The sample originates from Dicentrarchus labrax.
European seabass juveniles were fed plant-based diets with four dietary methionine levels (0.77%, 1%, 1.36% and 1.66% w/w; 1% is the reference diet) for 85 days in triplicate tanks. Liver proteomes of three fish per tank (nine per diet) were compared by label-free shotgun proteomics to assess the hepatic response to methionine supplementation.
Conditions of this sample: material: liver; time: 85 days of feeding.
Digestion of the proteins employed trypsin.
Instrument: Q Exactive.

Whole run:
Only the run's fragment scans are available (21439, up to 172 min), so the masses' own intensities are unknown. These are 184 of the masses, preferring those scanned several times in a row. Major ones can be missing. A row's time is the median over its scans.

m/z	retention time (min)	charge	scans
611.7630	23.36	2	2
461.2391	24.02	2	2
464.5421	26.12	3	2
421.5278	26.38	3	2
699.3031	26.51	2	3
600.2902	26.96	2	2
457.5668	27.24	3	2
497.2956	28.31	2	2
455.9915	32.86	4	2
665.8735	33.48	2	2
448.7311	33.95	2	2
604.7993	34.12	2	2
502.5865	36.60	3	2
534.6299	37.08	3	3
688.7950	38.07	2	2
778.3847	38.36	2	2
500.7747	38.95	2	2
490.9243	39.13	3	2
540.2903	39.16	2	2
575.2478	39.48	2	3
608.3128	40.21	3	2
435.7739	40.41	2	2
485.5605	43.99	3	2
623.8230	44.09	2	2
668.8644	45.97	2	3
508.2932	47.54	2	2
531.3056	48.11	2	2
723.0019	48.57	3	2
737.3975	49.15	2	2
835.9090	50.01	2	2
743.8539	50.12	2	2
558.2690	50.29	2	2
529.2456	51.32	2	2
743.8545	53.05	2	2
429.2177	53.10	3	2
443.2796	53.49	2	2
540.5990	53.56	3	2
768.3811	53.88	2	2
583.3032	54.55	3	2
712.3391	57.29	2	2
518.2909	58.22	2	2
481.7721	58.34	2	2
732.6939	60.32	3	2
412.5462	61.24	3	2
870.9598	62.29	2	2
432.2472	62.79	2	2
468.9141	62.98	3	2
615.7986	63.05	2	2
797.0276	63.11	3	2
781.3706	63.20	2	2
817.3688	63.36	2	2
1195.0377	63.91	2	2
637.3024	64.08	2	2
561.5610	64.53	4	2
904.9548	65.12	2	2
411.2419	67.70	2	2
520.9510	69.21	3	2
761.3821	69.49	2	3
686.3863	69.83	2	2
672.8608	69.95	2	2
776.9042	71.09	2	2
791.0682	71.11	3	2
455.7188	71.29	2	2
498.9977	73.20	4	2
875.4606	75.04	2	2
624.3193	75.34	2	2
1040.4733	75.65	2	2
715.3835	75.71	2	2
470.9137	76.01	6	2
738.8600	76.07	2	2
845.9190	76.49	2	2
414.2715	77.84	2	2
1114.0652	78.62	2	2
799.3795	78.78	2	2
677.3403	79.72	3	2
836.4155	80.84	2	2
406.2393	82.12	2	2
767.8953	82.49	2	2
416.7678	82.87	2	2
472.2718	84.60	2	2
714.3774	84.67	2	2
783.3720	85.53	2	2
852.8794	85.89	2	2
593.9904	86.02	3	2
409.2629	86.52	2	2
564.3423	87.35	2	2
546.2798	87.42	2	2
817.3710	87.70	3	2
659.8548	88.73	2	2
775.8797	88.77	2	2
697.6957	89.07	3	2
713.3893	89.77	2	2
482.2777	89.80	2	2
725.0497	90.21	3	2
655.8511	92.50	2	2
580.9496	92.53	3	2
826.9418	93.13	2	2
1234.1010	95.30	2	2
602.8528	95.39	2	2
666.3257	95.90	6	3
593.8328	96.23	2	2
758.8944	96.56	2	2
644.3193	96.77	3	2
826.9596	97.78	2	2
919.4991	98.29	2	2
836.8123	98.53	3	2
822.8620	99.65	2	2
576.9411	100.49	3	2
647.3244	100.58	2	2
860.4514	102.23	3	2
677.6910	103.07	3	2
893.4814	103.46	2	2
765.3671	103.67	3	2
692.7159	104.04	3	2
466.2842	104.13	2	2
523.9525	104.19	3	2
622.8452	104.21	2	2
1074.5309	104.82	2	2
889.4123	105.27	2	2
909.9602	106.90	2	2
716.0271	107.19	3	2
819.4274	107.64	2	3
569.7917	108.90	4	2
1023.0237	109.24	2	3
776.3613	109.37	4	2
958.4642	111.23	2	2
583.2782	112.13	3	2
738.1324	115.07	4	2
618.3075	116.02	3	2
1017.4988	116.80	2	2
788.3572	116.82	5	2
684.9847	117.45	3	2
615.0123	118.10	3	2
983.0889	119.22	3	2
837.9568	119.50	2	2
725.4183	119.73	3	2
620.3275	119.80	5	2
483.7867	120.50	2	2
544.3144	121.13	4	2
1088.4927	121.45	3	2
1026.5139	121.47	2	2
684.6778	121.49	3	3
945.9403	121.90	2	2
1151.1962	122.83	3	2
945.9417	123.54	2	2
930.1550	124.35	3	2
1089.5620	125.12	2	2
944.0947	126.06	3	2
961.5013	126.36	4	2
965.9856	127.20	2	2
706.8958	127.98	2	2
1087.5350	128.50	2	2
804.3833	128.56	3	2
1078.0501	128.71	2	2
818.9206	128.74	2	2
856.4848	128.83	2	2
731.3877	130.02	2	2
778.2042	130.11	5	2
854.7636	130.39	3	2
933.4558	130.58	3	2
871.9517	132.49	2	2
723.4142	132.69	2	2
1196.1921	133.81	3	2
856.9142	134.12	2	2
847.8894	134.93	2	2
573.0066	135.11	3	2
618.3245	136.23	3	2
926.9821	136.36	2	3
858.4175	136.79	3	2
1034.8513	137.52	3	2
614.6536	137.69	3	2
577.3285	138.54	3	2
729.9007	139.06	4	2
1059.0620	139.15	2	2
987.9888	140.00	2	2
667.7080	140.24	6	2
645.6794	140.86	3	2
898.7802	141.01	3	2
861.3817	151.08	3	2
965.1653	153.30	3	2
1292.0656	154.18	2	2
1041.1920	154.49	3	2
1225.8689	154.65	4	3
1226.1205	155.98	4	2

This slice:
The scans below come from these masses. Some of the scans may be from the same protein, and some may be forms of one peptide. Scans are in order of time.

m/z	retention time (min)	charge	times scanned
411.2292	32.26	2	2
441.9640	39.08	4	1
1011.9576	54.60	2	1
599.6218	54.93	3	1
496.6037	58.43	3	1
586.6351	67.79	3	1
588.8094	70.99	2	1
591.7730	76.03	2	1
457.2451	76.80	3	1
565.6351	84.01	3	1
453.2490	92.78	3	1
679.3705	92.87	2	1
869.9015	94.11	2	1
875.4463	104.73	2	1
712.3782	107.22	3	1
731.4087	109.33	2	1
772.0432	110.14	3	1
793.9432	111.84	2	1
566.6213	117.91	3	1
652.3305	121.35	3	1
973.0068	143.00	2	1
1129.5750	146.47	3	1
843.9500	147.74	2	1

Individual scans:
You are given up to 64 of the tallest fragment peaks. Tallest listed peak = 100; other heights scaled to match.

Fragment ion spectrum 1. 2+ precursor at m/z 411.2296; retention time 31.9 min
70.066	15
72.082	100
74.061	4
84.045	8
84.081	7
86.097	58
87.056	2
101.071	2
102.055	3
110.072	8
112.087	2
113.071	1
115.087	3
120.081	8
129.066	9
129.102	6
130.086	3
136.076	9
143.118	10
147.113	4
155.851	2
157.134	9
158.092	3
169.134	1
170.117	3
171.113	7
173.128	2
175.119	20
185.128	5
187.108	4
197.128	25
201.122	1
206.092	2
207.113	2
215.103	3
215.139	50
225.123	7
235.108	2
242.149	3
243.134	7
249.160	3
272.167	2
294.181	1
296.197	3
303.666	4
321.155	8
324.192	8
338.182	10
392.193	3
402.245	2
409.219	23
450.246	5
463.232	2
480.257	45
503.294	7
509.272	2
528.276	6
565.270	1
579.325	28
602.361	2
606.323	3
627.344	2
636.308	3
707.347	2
Top candidate: EIVAAYR (confidence 99%)
Labelled peaks:
* 72.082 = V immonium
* 86.097 = L/I immonium
* 215.139 = a(2)
* 480.257 = y(4)
* 579.325 = y(5)
* 409.219 = y(3)
* 175.119 = y(1)
* 143.118 = internal-VA-CO
* 338.182 = y(2)
* 136.076 = Y immonium
* 324.192 = b(3)-H2O
* 84.045 = E-H2O immonium
* 321.155 = y(2)-NH3
* 225.123 = b(2)-H2O
* 243.134 = b(2)
* 171.113 = internal-VA
* 102.055 = a(1)
* 158.092 = y(1)-NH3
* 242.149 = internal-VAA
* 392.193 = y(3)-NH3
* 112.087 = R-NH3 immonium
* 463.232 = y(4)-NH3
* 207.113 = internal-AY-CO
* 235.108 = internal-AY

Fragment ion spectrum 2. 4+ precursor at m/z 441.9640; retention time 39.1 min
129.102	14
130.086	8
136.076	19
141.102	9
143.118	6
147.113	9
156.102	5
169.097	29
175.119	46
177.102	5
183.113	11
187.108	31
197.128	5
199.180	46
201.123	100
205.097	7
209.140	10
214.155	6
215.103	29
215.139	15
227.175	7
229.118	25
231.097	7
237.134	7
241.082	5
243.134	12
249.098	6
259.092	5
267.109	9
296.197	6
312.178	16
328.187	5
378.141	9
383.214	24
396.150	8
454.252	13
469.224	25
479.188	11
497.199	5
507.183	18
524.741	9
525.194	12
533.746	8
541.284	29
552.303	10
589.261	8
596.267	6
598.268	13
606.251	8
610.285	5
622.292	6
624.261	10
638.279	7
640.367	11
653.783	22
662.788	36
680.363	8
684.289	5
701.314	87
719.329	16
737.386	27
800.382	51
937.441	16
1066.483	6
Top candidate: VDLIEEEHVC[+57.0215]SAAHR (confidence 99%)
Labelled peaks:
* 201.123 = internal-DL-CO
* 701.314 = y(6)
* 800.382 = y(7)
* 199.180 = internal-LI-CO
* 175.119 = y(1)
* 662.788 = y(11)²⁺
* 187.108 = a(2)
* 215.103 = b(2)
* 541.284 = y(5)
* 229.118 = internal-DL
* 469.224 = y(8)²⁺
* 383.214 = y(3)
* 653.783 = y(11)-H2O²⁺
* 719.329 = y(12)²⁺
* 312.178 = y(2)
* 937.441 = y(8)
* 215.139 = internal-IE-CO
* 454.252 = y(4)
* 598.268 = y(10)²⁺
* 525.194 = internal-EEEH
* 243.134 = internal-IE
* 552.303 = b(5)-H2O
* 209.140 = internal-HV-CO
* 378.141 = internal-EEH-H2O
* 524.741 = y(9)-H2O²⁺
* 267.109 = internal-EH
* 396.150 = internal-EEH
* 533.746 = y(9)²⁺
* 589.261 = y(10)-H2O²⁺
* 227.175 = internal-LI
* 237.134 = internal-HV
* 231.097 = internal-EE-CO
* 1066.483 = y(9)
* 249.098 = internal-EH-H2O
* 684.289 = y(6)-NH3
* 328.187 = b(3)
* 241.082 = internal-EE-H2O
* 259.092 = internal-EE

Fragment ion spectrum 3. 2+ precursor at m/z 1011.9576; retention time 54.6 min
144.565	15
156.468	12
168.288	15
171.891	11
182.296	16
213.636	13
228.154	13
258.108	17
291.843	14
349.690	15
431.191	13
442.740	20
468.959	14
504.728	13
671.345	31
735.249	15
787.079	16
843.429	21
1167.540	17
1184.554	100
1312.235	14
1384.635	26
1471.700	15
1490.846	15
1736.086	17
Top candidate: AFQEYAEPEDATPSSPQR (confidence 60%) or something unlisted (confidence 40%)
Labelled peaks:
* 1184.554 = y(11)
* 671.345 = y(6)
* 1384.635 = y(13)
* 843.429 = y(8)
* 1167.540 = y(11)-NH3

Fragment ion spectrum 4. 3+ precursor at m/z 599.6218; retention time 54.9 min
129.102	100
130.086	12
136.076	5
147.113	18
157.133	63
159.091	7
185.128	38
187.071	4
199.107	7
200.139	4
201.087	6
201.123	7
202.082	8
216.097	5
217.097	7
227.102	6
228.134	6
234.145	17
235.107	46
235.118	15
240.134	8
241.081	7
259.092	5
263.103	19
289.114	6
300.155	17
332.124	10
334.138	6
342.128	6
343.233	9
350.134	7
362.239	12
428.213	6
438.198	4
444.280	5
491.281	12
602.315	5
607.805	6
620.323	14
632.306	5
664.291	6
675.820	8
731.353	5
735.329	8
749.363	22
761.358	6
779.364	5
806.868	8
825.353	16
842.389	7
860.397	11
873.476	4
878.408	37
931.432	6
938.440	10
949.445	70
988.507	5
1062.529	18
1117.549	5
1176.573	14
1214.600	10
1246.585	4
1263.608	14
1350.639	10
Top candidate: IADFSSNLAEEEEKSK (confidence 99%)
Labelled peaks:
* 129.102 = y(1)-H2O
* 949.445 = y(8)
* 157.133 = a(2)
* 235.107 = internal-FS
* 185.128 = b(2)
* 878.408 = y(7)
* 749.363 = y(6)
* 263.103 = internal-DF
* 147.113 = y(1)
* 1062.529 = y(9)
* 234.145 = y(2)
* 300.155 = b(3)
* 1176.573 = y(10)
* 1263.608 = y(11)
* 620.323 = y(5)
* 130.086 = y(1)-NH3
* 362.239 = y(3)
* 491.281 = y(4)
* 860.397 = y(7)-H2O
* 1350.639 = y(12)
* 332.124 = internal-DFS-H2O
* 806.868 = y(14)²⁺
* 735.329 = b(7)
* 202.082 = internal-SN
* 675.820 = y(12)²⁺
* 241.081 = internal-EE-H2O
* 217.097 = internal-FS-H2O
* 842.389 = y(15)²⁺
* 350.134 = internal-DFS
* 201.087 = internal-AE
* 289.114 = internal-SSN
* 931.432 = y(8)-H2O
* 228.134 = internal-NL
* 334.138 = internal-ADF
* 428.213 = internal-NLAE
* 602.315 = y(5)-H2O
* 259.092 = internal-EE
* 632.306 = y(11)²⁺
* 731.353 = y(6)-H2O
* 1246.585 = y(11)-NH3
* 187.071 = internal-AD
* 200.139 = internal-NL-CO
Likely co-fragmented peptide: LKPHLM[+15.9949]SQDIPEDWDKTPVK [z=4] - y(3) 343.233, y(4) 444.280, y(7) 873.476, y(8) 988.507, y(9) 1117.549, y(10) 1214.600

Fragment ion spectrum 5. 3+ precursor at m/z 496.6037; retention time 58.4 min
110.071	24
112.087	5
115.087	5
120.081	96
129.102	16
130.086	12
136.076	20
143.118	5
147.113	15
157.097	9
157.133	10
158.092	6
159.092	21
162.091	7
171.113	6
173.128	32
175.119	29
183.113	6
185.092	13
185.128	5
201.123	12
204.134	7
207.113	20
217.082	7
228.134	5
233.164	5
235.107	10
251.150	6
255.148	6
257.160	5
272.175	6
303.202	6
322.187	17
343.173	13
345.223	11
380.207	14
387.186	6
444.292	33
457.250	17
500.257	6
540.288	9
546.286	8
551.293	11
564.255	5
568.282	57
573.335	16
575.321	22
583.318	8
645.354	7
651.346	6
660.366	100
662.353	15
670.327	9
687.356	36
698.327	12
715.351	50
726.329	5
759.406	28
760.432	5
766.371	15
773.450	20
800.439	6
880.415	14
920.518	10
Top candidate: REGPQFISEVAVR (confidence 99%)
Labelled peaks:
* 660.366 = y(6)
* 120.081 = F immonium
* 568.282 = b(5)
* 715.351 = b(6)
* 687.356 = a(6)
* 444.292 = y(4)
* 173.128 = internal-IS-CO
* 175.119 = y(1)
* 773.450 = y(7)
* 573.335 = y(5)
* 343.173 = b(3)
* 201.123 = internal-IS
* 698.327 = b(6)-NH3
* 345.223 = y(3)
* 920.518 = y(8)
* 540.288 = a(5)
* 217.082 = internal-SE
* 387.186 = internal-SEVA
* 158.092 = y(1)-NH3
* 171.113 = internal-VA
* 183.113 = internal-IS-H2O
* 112.087 = R-NH3 immonium
* 257.160 = y(2)-NH3
* 143.118 = internal-VA-CO

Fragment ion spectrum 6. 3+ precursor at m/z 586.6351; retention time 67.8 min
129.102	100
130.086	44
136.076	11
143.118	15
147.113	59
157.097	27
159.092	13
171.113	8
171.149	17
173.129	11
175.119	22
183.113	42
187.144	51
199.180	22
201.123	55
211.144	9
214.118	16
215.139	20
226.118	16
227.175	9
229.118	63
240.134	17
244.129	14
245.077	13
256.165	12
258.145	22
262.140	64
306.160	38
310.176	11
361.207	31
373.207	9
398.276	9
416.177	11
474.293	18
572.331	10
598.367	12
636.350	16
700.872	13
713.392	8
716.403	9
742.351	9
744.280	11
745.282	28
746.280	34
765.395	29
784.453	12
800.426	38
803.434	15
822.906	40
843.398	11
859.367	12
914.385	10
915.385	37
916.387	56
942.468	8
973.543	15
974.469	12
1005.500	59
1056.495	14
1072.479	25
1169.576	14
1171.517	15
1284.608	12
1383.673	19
Top candidate: LDEEEERAQALLVDK (confidence 99%)
Labelled peaks:
* 129.102 = y(1)-H2O
* 262.140 = y(2)
* 229.118 = b(2)
* 147.113 = y(1)
* 201.123 = a(2)
* 130.086 = y(1)-NH3
* 822.906 = y(14)²⁺
* 361.207 = y(3)
* 765.395 = y(13)²⁺
* 745.282 = b(6)
* 474.293 = y(4)
* 636.350 = y(11)²⁺
* 1171.517 = b(10)
* 244.129 = y(2)-H2O
* 700.872 = y(12)²⁺
* 1284.608 = b(11)

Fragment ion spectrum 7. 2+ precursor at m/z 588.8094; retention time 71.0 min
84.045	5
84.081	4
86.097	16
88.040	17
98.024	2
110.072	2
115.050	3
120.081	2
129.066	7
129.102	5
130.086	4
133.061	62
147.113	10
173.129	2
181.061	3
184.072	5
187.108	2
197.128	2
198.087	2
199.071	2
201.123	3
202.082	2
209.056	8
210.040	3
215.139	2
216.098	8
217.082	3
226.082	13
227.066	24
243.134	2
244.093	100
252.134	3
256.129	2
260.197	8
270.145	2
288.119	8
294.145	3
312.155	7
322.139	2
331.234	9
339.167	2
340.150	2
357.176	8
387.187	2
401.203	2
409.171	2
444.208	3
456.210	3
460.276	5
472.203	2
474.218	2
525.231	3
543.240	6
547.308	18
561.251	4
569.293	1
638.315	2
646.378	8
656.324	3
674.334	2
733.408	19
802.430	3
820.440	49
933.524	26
Top candidate: DQLSSVSEALK (confidence 99%)
Labelled peaks:
* 244.093 = b(2)
* 820.440 = y(8)
* 933.524 = y(9)
* 227.066 = b(2)-NH3
* 733.408 = y(7)
* 547.308 = y(5)
* 88.040 = a(1)
* 86.097 = L/I immonium
* 226.082 = b(2)-H2O
* 147.113 = y(1)
* 331.234 = y(3)
* 646.378 = y(6)
* 260.197 = y(2)
* 288.119 = internal-SEA
* 216.098 = a(2)
* 357.176 = b(3)
* 84.045 = E-H2O immonium
* 129.102 = y(1)-H2O
* 460.276 = y(4)
* 84.081 = K-NH3 immonium
* 130.086 = y(1)-NH3
* 217.082 = internal-SE
* 201.123 = internal-LS
* 444.208 = b(4)
* 802.430 = y(8)-H2O
* 199.071 = internal-SE-H2O
* 401.203 = internal-SEAL
* 173.129 = internal-LS-CO
* 340.150 = b(3)-NH3
* 339.167 = b(3)-H2O
* 187.108 = internal-SV
* 387.187 = internal-VSEA

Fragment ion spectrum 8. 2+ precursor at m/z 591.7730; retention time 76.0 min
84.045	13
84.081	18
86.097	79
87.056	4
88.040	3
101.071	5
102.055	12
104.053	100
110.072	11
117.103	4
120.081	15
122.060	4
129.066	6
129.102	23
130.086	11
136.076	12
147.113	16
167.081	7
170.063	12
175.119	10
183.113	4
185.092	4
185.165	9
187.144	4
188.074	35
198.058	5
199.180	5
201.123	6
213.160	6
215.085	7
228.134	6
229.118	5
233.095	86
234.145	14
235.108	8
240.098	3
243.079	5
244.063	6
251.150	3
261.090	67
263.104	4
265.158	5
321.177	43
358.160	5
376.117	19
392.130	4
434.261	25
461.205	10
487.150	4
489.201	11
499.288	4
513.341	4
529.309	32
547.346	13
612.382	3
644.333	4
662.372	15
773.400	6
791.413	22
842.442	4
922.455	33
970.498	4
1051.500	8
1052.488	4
Top candidate: MEMEDIISSK (confidence 99%)
Labelled peaks:
* 104.053 = M immonium
* 233.095 = a(2)
* 86.097 = L/I immonium
* 261.090 = b(2)
* 321.177 = y(3)
* 922.455 = y(8)
* 434.261 = y(4)
* 129.102 = y(1)-H2O
* 791.413 = y(7)
* 376.117 = internal-MED
* 84.081 = K-NH3 immonium
* 147.113 = y(1)
* 662.372 = y(6)
* 234.145 = y(2)
* 547.346 = y(5)
* 84.045 = E-H2O immonium
* 102.055 = E immonium
* 489.201 = internal-MEDI
* 130.086 = y(1)-NH3
* 1051.500 = y(9)
* 773.400 = y(7)-H2O
* 201.123 = internal-IS
* 229.118 = internal-DI
* 358.160 = internal-EDI
* 243.079 = b(2)-H2O
* 392.130 = b(3)
* 183.113 = internal-IS-H2O
* 88.040 = D immonium

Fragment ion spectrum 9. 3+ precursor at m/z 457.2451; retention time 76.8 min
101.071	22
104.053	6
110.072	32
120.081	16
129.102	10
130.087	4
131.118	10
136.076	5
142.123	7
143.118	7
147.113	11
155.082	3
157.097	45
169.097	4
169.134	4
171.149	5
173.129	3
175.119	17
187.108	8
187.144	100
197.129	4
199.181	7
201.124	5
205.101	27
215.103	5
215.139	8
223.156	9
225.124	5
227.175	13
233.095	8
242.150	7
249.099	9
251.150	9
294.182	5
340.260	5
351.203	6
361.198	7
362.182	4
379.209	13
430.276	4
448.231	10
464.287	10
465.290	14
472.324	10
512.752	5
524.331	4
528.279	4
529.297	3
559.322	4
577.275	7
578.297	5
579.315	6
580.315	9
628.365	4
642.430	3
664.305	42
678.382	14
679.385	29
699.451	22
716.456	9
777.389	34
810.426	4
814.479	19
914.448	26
Top candidate: TILQHLSESWR (confidence 99%)
Labelled peaks:
* 187.144 = a(2)
* 664.305 = y(5)
* 777.389 = y(6)
* 110.072 = H immonium
* 914.448 = y(7)
* 101.071 = Q immonium
* 175.119 = y(1)
* 379.209 = internal-LQH
* 448.231 = y(3)
* 215.139 = b(2)
* 577.275 = y(4)
* 361.198 = y(2)
* 512.752 = y(8)-H2O²⁺
* 578.297 = y(9)²⁺
* 197.129 = b(2)-H2O
Likely co-fragmented peptide: TMVDLGFK [z=2] - y(1) 147.113, b(2) 233.095, y(2) 294.182, y(3) 351.203, y(4) 464.287, y(5) 579.315, y(6) 678.382

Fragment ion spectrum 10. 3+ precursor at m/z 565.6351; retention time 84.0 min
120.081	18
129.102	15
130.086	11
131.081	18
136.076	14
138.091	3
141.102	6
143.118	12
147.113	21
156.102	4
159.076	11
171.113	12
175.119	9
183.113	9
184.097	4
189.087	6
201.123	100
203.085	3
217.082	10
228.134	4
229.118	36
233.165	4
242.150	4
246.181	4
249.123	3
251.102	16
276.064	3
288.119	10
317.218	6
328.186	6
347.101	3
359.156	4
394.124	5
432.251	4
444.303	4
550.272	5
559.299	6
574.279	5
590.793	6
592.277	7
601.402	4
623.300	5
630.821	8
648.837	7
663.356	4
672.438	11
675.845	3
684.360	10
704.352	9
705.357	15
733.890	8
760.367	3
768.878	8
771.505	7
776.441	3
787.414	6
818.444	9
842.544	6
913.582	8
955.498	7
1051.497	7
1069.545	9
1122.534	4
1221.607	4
Top candidate: DLVAVQNHIIC[+57.0215]DAVK (confidence 99%)
Labelled peaks:
* 201.123 = a(2)
* 229.118 = b(2)
* 147.113 = y(1)
* 129.102 = y(1)-H2O
* 705.357 = y(6)
* 143.118 = internal-VA-CO
* 171.113 = internal-VA
* 130.086 = y(1)-NH3
* 684.360 = y(12)²⁺
* 1069.545 = y(9)
* 818.444 = y(7)
* 733.890 = y(13)²⁺
* 955.498 = y(8)
* 648.837 = y(11)²⁺
* 592.277 = y(5)
* 328.186 = b(3)
* 317.218 = y(3)
* 590.793 = y(10)-NH3²⁺
* 432.251 = y(4)
* 228.134 = internal-VQ
* 246.181 = y(2)
* 347.101 = internal-C[+57.0215]DA
* 675.845 = y(12)-NH3²⁺
* 276.064 = internal-C[+57.0215]D

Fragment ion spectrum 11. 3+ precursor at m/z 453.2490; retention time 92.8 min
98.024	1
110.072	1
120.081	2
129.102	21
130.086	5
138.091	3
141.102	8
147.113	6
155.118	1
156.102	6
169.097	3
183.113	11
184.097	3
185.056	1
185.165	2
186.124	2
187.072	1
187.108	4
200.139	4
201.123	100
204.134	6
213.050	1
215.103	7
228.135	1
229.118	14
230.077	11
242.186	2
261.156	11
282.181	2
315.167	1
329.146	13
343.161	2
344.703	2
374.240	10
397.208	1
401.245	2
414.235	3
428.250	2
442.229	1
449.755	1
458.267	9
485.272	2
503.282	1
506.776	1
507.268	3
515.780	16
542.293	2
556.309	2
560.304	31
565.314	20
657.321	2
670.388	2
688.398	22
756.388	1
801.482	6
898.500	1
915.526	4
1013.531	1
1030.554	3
Top candidate: DLVDNLKGELGGK (confidence 99%)
Labelled peaks:
* 201.123 = a(2)
* 560.304 = y(6)
* 688.398 = y(7)
* 129.102 = y(1)-H2O
* 565.314 = y(11)²⁺
* 515.780 = y(10)²⁺
* 229.118 = b(2)
* 329.146 = internal-VDN
* 261.156 = y(3)
* 230.077 = internal-DN
* 374.240 = y(4)
* 458.267 = y(9)²⁺
* 215.103 = internal-VD
* 147.113 = y(1)
* 801.482 = y(8)
* 204.134 = y(2)
* 130.086 = y(1)-NH3
* 200.139 = internal-NL-CO
* 187.108 = y(2)-NH3
* 915.526 = y(9)
* 507.268 = y(10)-NH3²⁺
* 1030.554 = y(10)
* 542.293 = y(6)-H2O
* 186.124 = y(2)-H2O
* 485.272 = y(5)-H2O
* 401.245 = y(8)²⁺
* 556.309 = y(11)-H2O²⁺
* 343.161 = internal-DNL
* 428.250 = internal-LKGE
* 670.388 = y(7)-H2O
* 344.703 = y(7)²⁺
* 242.186 = internal-LK
* 442.229 = internal-LVDN
* 503.282 = y(5)
* 449.755 = y(9)-NH3²⁺
* 187.072 = internal-GE
* 315.167 = internal-KGE
* 1013.531 = y(10)-NH3
* 228.135 = internal-NL
* 506.776 = y(10)-H2O²⁺
* 898.500 = y(9)-NH3

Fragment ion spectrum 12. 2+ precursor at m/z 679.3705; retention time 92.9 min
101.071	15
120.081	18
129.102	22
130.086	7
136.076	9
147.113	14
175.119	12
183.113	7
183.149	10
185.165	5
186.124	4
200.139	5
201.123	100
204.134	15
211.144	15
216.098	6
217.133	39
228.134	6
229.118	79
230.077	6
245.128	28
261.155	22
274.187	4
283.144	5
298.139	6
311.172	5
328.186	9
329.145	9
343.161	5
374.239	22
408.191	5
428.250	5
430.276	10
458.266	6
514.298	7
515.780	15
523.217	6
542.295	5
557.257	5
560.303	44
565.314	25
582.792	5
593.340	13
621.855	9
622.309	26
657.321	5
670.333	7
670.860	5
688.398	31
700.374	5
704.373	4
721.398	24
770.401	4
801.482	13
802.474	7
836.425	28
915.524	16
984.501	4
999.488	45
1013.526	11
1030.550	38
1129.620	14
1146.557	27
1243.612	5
Same neutral mass as scan 11, in a different charge state and at about the same time. Shared peaks include that scan's y(6), y(7), y(8), y(9), y(9)²⁺, y(10), y(10)²⁺ and y(11)²⁺.
Top candidate: DLVDNLKGELGGK (confidence 99%)
Labelled peaks:
* 201.123 = a(2)
* 229.118 = b(2)
* 560.303 = y(6)
* 1030.550 = y(10)
* 688.398 = y(7)
* 565.314 = y(11)²⁺
* 129.102 = y(1)-H2O
* 374.239 = y(4)
* 261.155 = y(3)
* 915.524 = y(9)
* 515.780 = y(10)²⁺
* 204.134 = y(2)
* 1129.620 = y(11)
* 147.113 = y(1)
* 801.482 = y(8)
* 1013.526 = y(10)-NH3
* 329.145 = internal-VDN
* 328.186 = b(3)
* 621.855 = y(12)²⁺
* 130.086 = y(1)-NH3
* 670.333 = b(6)
* 230.077 = internal-DN
* 458.266 = y(9)²⁺
* 228.134 = internal-NL
* 200.139 = internal-NL-CO
* 542.295 = y(6)-H2O
* 670.860 = parent-NH3²⁺
* 557.257 = b(5)
* 343.161 = internal-DNL
* 428.250 = internal-LKGE
* 186.124 = y(2)-H2O
* 984.501 = b(9)
Likely co-fragmented peptide: IPFYDQYGVVR [z=2] - y(1) 175.119, b(2) 211.144, y(2) 274.187, y(4) 430.276, y(5) 593.340, y(6) 721.398, y(7) 836.425, y(8) 999.488, y(9) 1146.557, y(10) 1243.612

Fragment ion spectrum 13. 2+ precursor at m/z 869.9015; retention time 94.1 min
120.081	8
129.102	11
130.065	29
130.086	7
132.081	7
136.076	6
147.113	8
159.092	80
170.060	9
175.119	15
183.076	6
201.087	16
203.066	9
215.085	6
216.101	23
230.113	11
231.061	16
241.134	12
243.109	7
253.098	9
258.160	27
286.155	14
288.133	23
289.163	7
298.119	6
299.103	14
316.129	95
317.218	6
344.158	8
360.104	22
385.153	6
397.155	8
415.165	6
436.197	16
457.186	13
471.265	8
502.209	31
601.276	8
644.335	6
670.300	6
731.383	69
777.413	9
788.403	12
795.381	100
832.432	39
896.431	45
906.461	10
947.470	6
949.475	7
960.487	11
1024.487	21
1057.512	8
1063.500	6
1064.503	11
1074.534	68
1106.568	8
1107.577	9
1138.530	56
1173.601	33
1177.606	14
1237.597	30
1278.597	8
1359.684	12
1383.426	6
Top candidate: WEWVNQTPYVM[+15.9949]NR (confidence 99%)
Labelled peaks:
* 795.381 = y(6)
* 316.129 = b(2)
* 159.092 = W immonium
* 731.383 = y(6)-CH4SO
* 1074.534 = y(9)-CH4SO
* 1138.530 = y(9)
* 896.431 = y(7)
* 832.432 = y(7)-CH4SO
* 1173.601 = y(10)-CH4SO
* 502.209 = b(3)
* 1237.597 = y(10)
* 258.160 = internal-WV-CO
* 288.133 = a(2)
* 1024.487 = y(8)
* 436.197 = y(3)
* 175.119 = y(1)
* 286.155 = internal-WV
* 1359.684 = y(11)-CH4SO
* 230.113 = internal-QT
* 960.487 = y(8)-CH4SO
* 344.158 = internal-NQT
* 601.276 = b(4)
* 471.265 = y(4)-CH4SO
* 289.163 = y(2)
* 243.109 = internal-NQ
* 298.119 = b(2)-H2O
* 136.076 = Y immonium

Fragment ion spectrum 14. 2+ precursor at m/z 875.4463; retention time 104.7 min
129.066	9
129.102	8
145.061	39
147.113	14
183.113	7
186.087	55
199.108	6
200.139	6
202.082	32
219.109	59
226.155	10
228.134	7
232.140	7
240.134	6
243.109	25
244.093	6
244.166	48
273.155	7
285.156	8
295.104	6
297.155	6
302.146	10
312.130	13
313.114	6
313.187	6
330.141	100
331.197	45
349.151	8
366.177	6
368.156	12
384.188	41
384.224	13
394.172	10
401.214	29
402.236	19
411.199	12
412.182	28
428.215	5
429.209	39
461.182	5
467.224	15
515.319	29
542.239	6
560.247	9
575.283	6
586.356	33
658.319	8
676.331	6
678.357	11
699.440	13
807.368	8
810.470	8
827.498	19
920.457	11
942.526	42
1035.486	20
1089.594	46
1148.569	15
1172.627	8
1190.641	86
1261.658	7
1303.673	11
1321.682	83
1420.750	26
Top candidate: SGGQVMTFDQLALASPK (confidence 99%)
Labelled peaks:
* 330.141 = b(4)
* 1190.641 = y(11)
* 1321.682 = y(12)
* 186.087 = internal-GQ
* 244.166 = y(2)
* 1089.594 = y(10)
* 331.197 = y(3)
* 942.526 = y(9)
* 429.209 = b(5)
* 145.061 = b(2)
* 586.356 = y(6)
* 202.082 = b(3)
* 515.319 = y(5)
* 401.214 = a(5)
* 412.182 = b(5)-NH3
* 1420.750 = y(13)
* 243.109 = internal-GGQ
* 827.498 = y(8)
* 402.236 = y(4)
* 147.113 = y(1)
* 384.224 = y(4)-H2O
* 699.440 = y(7)
* 312.130 = b(4)-H2O
* 411.199 = b(5)-H2O
* 1303.673 = y(12)-H2O
* 226.155 = y(2)-H2O
* 302.146 = a(4)
* 560.247 = b(6)
* 810.470 = y(8)-NH3
* 285.156 = internal-GQV
* 1172.627 = y(11)-H2O
* 129.102 = y(1)-H2O
* 228.134 = internal-QV
* 542.239 = b(6)-H2O
* 313.114 = b(4)-NH3
* 244.093 = internal-DQ
* 200.139 = internal-QV-CO
* 313.187 = y(3)-H2O
* 428.215 = internal-DQLA

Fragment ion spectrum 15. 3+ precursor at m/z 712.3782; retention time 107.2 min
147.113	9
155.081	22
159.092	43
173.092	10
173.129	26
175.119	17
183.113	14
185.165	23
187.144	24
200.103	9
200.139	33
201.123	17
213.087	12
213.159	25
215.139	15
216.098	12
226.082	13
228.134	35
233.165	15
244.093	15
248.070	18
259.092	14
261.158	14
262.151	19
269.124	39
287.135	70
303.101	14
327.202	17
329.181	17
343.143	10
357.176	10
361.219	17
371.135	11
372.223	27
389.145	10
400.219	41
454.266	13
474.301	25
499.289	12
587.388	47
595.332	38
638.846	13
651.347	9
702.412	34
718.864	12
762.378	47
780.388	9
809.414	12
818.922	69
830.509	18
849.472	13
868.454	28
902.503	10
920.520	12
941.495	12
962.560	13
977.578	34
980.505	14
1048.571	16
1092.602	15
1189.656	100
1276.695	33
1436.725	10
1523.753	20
Top candidate: ATNLVLSC[+57.0215]SPDFKDIIVSR (confidence 99%)
Labelled peaks:
* 1189.656 = y(10)
* 287.135 = b(3)
* 818.922 = y(14)²⁺
* 587.388 = y(5)
* 762.378 = y(13)²⁺
* 400.219 = b(4)
* 269.124 = b(3)-H2O
* 595.332 = y(10)²⁺
* 228.134 = internal-NL
* 702.412 = y(6)
* 977.578 = y(8)
* 200.139 = internal-NL-CO
* 1276.695 = y(11)
* 868.454 = y(15)²⁺
* 372.223 = a(4)
* 173.129 = internal-LS-CO
* 213.159 = internal-LV
* 474.301 = y(4)
* 185.165 = internal-LV-CO
* 155.081 = b(2)-H2O
* 1523.753 = y(13)
* 262.151 = y(2)
* 248.070 = internal-SC[+57.0215]
* 830.509 = y(7)
* 175.119 = y(1)
* 361.219 = y(3)
* 201.123 = internal-LS
* 327.202 = internal-NLV
* 329.181 = internal-TNL
* 1092.602 = y(9)
* 183.113 = internal-LS-H2O
* 638.846 = y(11)²⁺
* 216.098 = internal-TN
* 718.864 = y(12)²⁺
* 213.087 = internal-PD
* 499.289 = b(5)
* 1436.725 = y(12)
* 173.092 = b(2)

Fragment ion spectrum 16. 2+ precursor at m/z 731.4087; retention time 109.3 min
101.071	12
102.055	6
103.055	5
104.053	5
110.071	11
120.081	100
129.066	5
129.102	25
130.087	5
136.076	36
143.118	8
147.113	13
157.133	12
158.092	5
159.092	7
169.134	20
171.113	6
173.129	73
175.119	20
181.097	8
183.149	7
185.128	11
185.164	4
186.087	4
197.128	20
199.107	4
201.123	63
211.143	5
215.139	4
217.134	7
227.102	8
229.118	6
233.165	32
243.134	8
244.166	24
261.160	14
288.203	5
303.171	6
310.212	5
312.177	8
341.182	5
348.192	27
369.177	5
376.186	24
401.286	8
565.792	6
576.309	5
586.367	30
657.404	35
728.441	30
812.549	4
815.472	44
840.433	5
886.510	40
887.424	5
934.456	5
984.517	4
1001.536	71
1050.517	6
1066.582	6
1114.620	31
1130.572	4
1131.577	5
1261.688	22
Top candidate: TVFLDASAAGQILR (confidence 99%)
Labelled peaks:
* 120.081 = F immonium
* 173.129 = a(2)
* 1001.536 = y(10)
* 201.123 = b(2)
* 815.472 = y(8)
* 886.510 = y(9)
* 657.404 = y(6)
* 233.165 = internal-FL-CO
* 1114.620 = y(11)
* 728.441 = y(7)
* 586.367 = y(5)
* 348.192 = b(3)
* 376.186 = internal-FLD
* 1261.688 = y(12)
* 175.119 = y(1)
* 261.160 = internal-FL
* 101.071 = Q immonium
* 401.286 = y(3)
* 229.118 = internal-LD
* 158.092 = y(1)-NH3
* 288.203 = y(2)
* 129.066 = internal-AG
* 186.087 = internal-GQ
* 984.517 = y(10)-NH3

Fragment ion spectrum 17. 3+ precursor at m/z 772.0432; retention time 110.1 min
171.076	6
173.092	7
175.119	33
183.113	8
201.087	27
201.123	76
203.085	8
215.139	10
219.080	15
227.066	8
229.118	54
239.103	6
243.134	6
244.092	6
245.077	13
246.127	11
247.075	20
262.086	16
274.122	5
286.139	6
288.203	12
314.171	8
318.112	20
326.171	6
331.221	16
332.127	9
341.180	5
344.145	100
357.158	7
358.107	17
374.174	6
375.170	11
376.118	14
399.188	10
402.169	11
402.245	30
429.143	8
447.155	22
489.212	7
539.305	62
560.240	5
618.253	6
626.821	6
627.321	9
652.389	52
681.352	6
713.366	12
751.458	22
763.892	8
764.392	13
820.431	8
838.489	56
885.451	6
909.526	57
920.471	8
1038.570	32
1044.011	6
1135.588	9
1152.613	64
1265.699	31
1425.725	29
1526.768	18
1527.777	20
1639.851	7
Top candidate: VEDMAELTC[+57.0215]LNEASVLHNIR (confidence 99%)
Labelled peaks:
* 344.145 = b(3)
* 201.123 = a(2)
* 1152.613 = y(10)
* 539.305 = y(4)
* 909.526 = y(8)
* 838.489 = y(7)
* 229.118 = b(2)
* 652.389 = y(5)
* 175.119 = y(1)
* 1038.570 = y(9)
* 1265.699 = y(11)
* 402.245 = y(3)
* 1425.725 = y(12)
* 201.087 = internal-AE
* 447.155 = internal-EDMA
* 751.458 = y(6)
* 1527.777 = y(13) isotope
* 247.075 = internal-DM
* 318.112 = internal-DMA
* 1526.768 = y(13)
* 358.107 = internal-EDM-H2O
* 262.086 = internal-TC[+57.0215]
* 219.080 = internal-DM-CO
* 376.118 = internal-EDM
* 245.077 = internal-ED
* 764.392 = y(13)²⁺ isotope
* 713.366 = y(12)²⁺
* 288.203 = y(2)
* 375.170 = internal-LTC[+57.0215]
* 246.127 = internal-C[+57.0215]L-CO
* 215.139 = internal-LT
* 1135.588 = y(10)-NH3
* 332.127 = internal-MAE
* 763.892 = y(13)²⁺
* 203.085 = internal-MA
* 314.171 = internal-AEL
* 920.471 = y(16)²⁺
* 820.431 = y(14)²⁺
* 227.066 = internal-ED-H2O
* 1639.851 = y(14)
* 173.092 = internal-AE-CO
* 357.158 = internal-LTC[+57.0215]-H2O
* 489.212 = internal-TC[+57.0215]LN
* 243.134 = internal-EL
* 244.092 = internal-NE
* 274.122 = internal-C[+57.0215]L

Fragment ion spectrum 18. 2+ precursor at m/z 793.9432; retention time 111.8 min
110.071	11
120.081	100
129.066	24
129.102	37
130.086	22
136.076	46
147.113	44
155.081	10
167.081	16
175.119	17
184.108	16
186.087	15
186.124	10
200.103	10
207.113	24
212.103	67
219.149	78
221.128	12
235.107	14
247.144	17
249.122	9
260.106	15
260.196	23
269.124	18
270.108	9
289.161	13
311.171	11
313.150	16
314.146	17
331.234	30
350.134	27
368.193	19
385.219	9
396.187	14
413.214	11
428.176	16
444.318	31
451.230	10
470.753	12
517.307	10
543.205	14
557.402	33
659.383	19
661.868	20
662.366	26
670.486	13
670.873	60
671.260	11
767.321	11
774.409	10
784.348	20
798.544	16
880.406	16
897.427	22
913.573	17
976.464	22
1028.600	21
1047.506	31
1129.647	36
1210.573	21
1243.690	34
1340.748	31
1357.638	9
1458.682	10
Top candidate: FVPNTDDQIILALK (confidence 99%)
Labelled peaks:
* 120.081 = F immonium
* 219.149 = a(2)
* 212.103 = internal-PN
* 670.873 = y(12)²⁺
* 147.113 = y(1)
* 129.102 = y(1)-H2O
* 1129.647 = y(10)
* 1243.690 = y(11)
* 557.402 = y(5)
* 1340.748 = y(12)
* 444.318 = y(4)
* 331.234 = y(3)
* 662.366 = y(12)-NH3²⁺
* 260.196 = y(2)
* 130.086 = y(1)-NH3
* 1028.600 = y(9)
* 661.868 = y(12)-H2O²⁺
* 913.573 = y(8)
* 247.144 = b(2)
* 184.108 = internal-PN-CO
* 428.176 = internal-PNTD
* 798.544 = y(7)
* 313.150 = internal-PNT
* 543.205 = internal-PNTDD
* 670.486 = y(6)
* 311.171 = internal-VPN
* 671.260 = internal-PNTDDQ

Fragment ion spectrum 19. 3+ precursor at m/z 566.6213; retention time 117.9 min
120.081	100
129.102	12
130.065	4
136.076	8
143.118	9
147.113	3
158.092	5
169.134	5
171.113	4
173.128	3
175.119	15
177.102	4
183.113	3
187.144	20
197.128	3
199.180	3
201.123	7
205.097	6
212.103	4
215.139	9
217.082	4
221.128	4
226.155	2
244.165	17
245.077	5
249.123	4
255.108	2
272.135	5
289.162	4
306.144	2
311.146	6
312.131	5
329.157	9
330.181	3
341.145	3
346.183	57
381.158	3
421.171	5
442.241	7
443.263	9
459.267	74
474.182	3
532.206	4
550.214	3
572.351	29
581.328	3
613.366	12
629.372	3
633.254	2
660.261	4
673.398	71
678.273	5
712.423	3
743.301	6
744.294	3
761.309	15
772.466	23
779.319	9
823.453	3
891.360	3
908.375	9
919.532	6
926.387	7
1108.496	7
Top candidate: FGTDEQTFVTILGNR (confidence 99%)
Labelled peaks:
* 120.081 = F immonium
* 459.267 = y(4)
* 673.398 = y(6)
* 346.183 = y(3)
* 572.351 = y(5)
* 772.466 = y(7)
* 187.144 = internal-TI-CO
* 175.119 = y(1)
* 761.309 = b(7)-H2O
* 329.157 = y(3)-NH3
* 215.139 = internal-TI
* 779.319 = b(7)
* 143.118 = internal-LG-CO
* 908.375 = b(8)-H2O
* 442.241 = y(4)-NH3
* 201.123 = internal-VT
* 926.387 = b(8)
* 1108.496 = b(10)-H2O
* 205.097 = b(2)
* 919.532 = y(8)
* 245.077 = internal-DE
* 272.135 = y(2)-NH3
* 678.273 = b(6)
* 158.092 = y(1)-NH3
* 421.171 = b(4)
* 660.261 = b(6)-H2O
* 171.113 = internal-LG
* 221.128 = internal-TF-CO
* 289.162 = y(2)
* 249.123 = internal-TF
* 177.102 = a(2)
* 532.206 = b(5)-H2O
* 217.082 = internal-TD
* 183.113 = internal-VT-H2O
* 197.128 = internal-TI-H2O
* 550.214 = b(5)
* 173.128 = internal-VT-CO
* 474.182 = internal-TDEQ
* 306.144 = b(3)

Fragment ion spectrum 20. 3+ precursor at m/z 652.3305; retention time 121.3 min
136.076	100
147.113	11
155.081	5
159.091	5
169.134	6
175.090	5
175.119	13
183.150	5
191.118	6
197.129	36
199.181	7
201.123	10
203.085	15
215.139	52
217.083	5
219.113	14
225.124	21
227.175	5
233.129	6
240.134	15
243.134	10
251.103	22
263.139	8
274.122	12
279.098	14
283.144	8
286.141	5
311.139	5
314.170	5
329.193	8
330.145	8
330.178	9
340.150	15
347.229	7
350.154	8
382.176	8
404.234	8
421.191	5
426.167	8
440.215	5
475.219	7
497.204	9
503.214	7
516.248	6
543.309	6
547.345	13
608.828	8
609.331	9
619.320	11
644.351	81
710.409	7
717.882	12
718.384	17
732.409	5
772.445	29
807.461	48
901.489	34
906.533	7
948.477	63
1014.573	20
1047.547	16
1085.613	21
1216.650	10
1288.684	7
Top candidate: no confident match

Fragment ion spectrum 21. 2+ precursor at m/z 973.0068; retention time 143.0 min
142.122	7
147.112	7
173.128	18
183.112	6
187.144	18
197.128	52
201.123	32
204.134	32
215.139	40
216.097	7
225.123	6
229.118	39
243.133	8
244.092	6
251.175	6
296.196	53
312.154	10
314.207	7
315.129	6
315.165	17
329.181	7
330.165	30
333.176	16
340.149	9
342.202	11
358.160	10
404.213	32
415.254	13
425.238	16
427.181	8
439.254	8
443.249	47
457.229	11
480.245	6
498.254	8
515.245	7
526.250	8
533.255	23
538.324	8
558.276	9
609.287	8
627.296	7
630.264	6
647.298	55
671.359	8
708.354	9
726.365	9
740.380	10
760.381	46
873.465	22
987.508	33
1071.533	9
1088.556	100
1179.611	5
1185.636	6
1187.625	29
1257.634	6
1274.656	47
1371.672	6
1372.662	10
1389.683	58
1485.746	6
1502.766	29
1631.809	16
Top candidate: ITVELDSVTNLLNEAEGK (confidence 99%)
Labelled peaks:
* 1088.556 = y(10)
* 1389.683 = y(13)
* 647.298 = y(6)
* 296.196 = b(3)-H2O
* 197.128 = b(2)-H2O
* 1274.656 = y(12)
* 443.249 = b(4)
* 760.381 = y(7)
* 215.139 = b(2)
* 229.118 = internal-VE
* 987.508 = y(9)
* 204.134 = y(2)
* 404.213 = y(4)
* 201.123 = internal-TV
* 330.165 = internal-TVE
* 1502.766 = y(14)
* 1187.625 = y(11)
* 533.255 = y(5)
* 873.465 = y(8)
* 173.128 = internal-TV-CO
* 187.144 = a(2)
* 315.165 = y(3)-H2O
* 1631.809 = y(15)
* 425.238 = b(4)-H2O
* 333.176 = y(3)
* 415.254 = a(4)
* 457.229 = internal-VELD
* 342.202 = internal-VEL
* 1372.662 = y(13)-NH3
* 740.380 = b(7)-H2O
* 358.160 = internal-ELD
* 312.154 = internal-TVE-H2O
* 340.149 = internal-ELD-H2O
* 1071.533 = y(10)-NH3
* 243.133 = internal-EL
* 671.359 = b(6)
* 538.324 = b(5)-H2O
* 329.181 = internal-TNL
* 314.207 = b(3)
* 515.245 = y(5)-H2O
* 216.097 = internal-TN
* 147.112 = y(1)
* 183.112 = internal-TV-H2O
* 1185.636 = b(11)
* 225.123 = internal-EL-H2O
* 1371.672 = y(13)-H2O
* 315.129 = internal-NEA
* 1485.746 = y(14)-NH3
* 1257.634 = y(12)-NH3
* 244.092 = internal-NE

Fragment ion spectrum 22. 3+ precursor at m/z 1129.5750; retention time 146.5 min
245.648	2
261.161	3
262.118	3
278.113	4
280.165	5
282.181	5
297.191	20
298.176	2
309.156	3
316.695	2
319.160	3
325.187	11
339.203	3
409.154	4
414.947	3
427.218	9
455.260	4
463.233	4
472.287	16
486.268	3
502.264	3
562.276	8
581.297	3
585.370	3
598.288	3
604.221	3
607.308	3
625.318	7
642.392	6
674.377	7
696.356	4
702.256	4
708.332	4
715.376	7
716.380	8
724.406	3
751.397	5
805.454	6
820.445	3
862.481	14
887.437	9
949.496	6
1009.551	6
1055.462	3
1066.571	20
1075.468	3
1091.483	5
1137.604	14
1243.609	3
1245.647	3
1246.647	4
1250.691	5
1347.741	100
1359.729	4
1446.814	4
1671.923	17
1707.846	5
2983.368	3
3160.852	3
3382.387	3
Top candidate: LFNYMYSTAPTPSLEPGAVPLAGFGYGLPISR (confidence 90%)
Labelled peaks:
* 1347.741 = y(13)
* 1066.571 = y(10)
* 1671.923 = y(17)
* 472.287 = y(4)
* 1137.604 = y(11)
* 862.481 = y(8)
* 325.187 = internal-PGAV
* 427.218 = internal-PSLE
* 625.318 = internal-PTPSLE
* 674.377 = y(13)²⁺
* 642.392 = y(6)
* 805.454 = y(7)
* 1009.551 = y(9)
* 1250.691 = y(12)
* 280.165 = internal-PSL-H2O
* 1091.483 = b(9)
* 282.181 = internal-PLA
* 409.154 = internal-NYM
* 455.260 = y(4)-NH3
* 1446.814 = y(14)
* 1359.729 = y(27)²⁺
* 278.113 = internal-NY
* 585.370 = y(5)
* 339.203 = internal-PLAG
* 486.268 = internal-PLAGF
* 581.297 = internal-PSLEPG
* 262.118 = internal-FN
* 261.161 = b(2)
* 298.176 = internal-PSL

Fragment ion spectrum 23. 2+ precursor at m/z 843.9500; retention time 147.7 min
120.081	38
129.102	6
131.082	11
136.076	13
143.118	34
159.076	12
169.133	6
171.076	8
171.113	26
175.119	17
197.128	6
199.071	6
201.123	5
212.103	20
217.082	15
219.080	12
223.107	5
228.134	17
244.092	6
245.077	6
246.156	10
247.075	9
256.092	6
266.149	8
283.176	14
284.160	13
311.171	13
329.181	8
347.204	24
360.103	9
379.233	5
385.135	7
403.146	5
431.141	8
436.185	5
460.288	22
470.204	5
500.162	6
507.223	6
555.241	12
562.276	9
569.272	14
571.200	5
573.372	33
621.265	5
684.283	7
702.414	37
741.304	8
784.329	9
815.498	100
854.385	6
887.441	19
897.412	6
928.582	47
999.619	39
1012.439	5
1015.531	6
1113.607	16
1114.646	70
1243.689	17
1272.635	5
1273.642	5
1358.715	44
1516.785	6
Top candidate: GLGTN[+0.9840]EDAILELLTAR (confidence 99%)
Labelled peaks:
* 815.498 = y(7)
* 1114.646 = y(10)
* 928.582 = y(8)
* 1358.715 = y(12)
* 999.619 = y(9)
* 702.414 = y(6)
* 143.118 = a(2)
* 573.372 = y(5)
* 171.113 = b(2)
* 347.204 = y(3)
* 460.288 = y(4)
* 1243.689 = y(11)
* 175.119 = y(1)
* 228.134 = b(3)
* 217.082 = internal-TN[+0.9840]
* 311.171 = b(4)-H2O
* 555.241 = b(6)-H2O
* 159.076 = internal-GT
* 131.082 = internal-GT-CO
* 246.156 = y(2)
* 360.103 = internal-N[+0.9840]ED
* 431.141 = internal-N[+0.9840]EDA
* 329.181 = b(4)
* 741.304 = b(8)-H2O
* 1516.785 = y(14)
* 199.071 = internal-TN[+0.9840]-H2O
* 854.385 = b(9)-H2O
* 245.077 = internal-N[+0.9840]E
* 403.146 = internal-GTN[+0.9840]E

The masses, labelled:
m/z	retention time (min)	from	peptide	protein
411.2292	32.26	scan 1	EIVAAYR	anxa5b
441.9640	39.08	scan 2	VDLIEEEHVC[+57.0215]SAAHR	Complement C3 (A0A8C4HN87)
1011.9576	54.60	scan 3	AFQEYAEPEDATPSSPQR (uncertain)	Dynein light intermediate chain (A0A8P4KMQ0), if the peptide is right
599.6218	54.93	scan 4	IADFSSNLAEEEEKSK	myh11a
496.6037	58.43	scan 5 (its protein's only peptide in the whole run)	REGPQFISEVAVR	emc6 (rests on one peptide)
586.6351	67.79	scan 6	LDEEEERAQALLVDK	myh11a
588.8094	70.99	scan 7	DQLSSVSEALK	C-type lectin domain-containing protein (A0A8P4KMY6)
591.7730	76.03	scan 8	MEMEDIISSK	myh11a
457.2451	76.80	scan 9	TILQHLSESWR	prpf8
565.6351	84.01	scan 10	DLVAVQNHIIC[+57.0215]DAVK	Complement C3 (A0A8C4HN87)
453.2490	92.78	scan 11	DLVDNLKGELGGK	anxa5b
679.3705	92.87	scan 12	DLVDNLKGELGGK	anxa5b
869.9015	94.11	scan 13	WEWVNQTPYVM[+15.9949]NR	C-type lectin domain-containing protein (A0A8P4KMY6)
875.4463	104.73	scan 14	SGGQVMTFDQLALASPK	rpl18
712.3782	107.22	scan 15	ATNLVLSC[+57.0215]SPDFKDIIVSR	cant1a
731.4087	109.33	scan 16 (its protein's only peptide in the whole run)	TVFLDASAAGQILR	Coagulation factor VII (A0A8P4GHE6) (rests on one peptide)
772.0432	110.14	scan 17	VEDMAELTC[+57.0215]LNEASVLHNIR	myh11a
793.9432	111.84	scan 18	FVPNTDDQIILALK	cant1a
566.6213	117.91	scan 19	FGTDEQTFVTILGNR	anxa5b
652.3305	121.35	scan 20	unassigned	-
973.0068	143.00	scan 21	ITVELDSVTNLLNEAEGK	myh11a
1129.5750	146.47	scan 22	LFNYMYSTAPTPSLEPGAVPLAGFGYGLPISR	Protein-serine/threonine kinase (A0A8P4GAR5)
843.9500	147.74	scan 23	GLGTN[+0.9840]EDAILELLTAR	anxa5b

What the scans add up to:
- Scans 1, 11, 12, 19 and 23: 4 peptides of Annexin (anxa5b, A0A8C4I3G3). These scans cover residues 28-43, 62-74, 122-128 and 183-197 of its 317 residues.
- Scans 2 and 10: 2 peptides of Complement C3 (LOC127354389, A0A8C4HN87). These scans cover residues 848-862 and 1075-1089 of its 1641 residues.
- Scans 4, 6, 8, 17 and 21: 5 peptides of Myosin heavy chain 11 (myh11a, A0A8C4HPL7). These scans cover residues 86-105, 938-952, 1015-1030, 1292-1309 and 1518-1527 of its 1943 residues.
- Scans 7 and 13: 2 peptides of C-type lectin domain-containing protein (LOC127359033, A0A8P4KMY6). These scans cover residues 103-113 and 214-226 of its 278 residues.
- Scans 15 and 18: 2 peptides of Soluble calcium-activated nucleotidase 1 (cant1a, A0A8C4HDH8). These scans cover residues 342-360 and 375-388 of its 427 residues.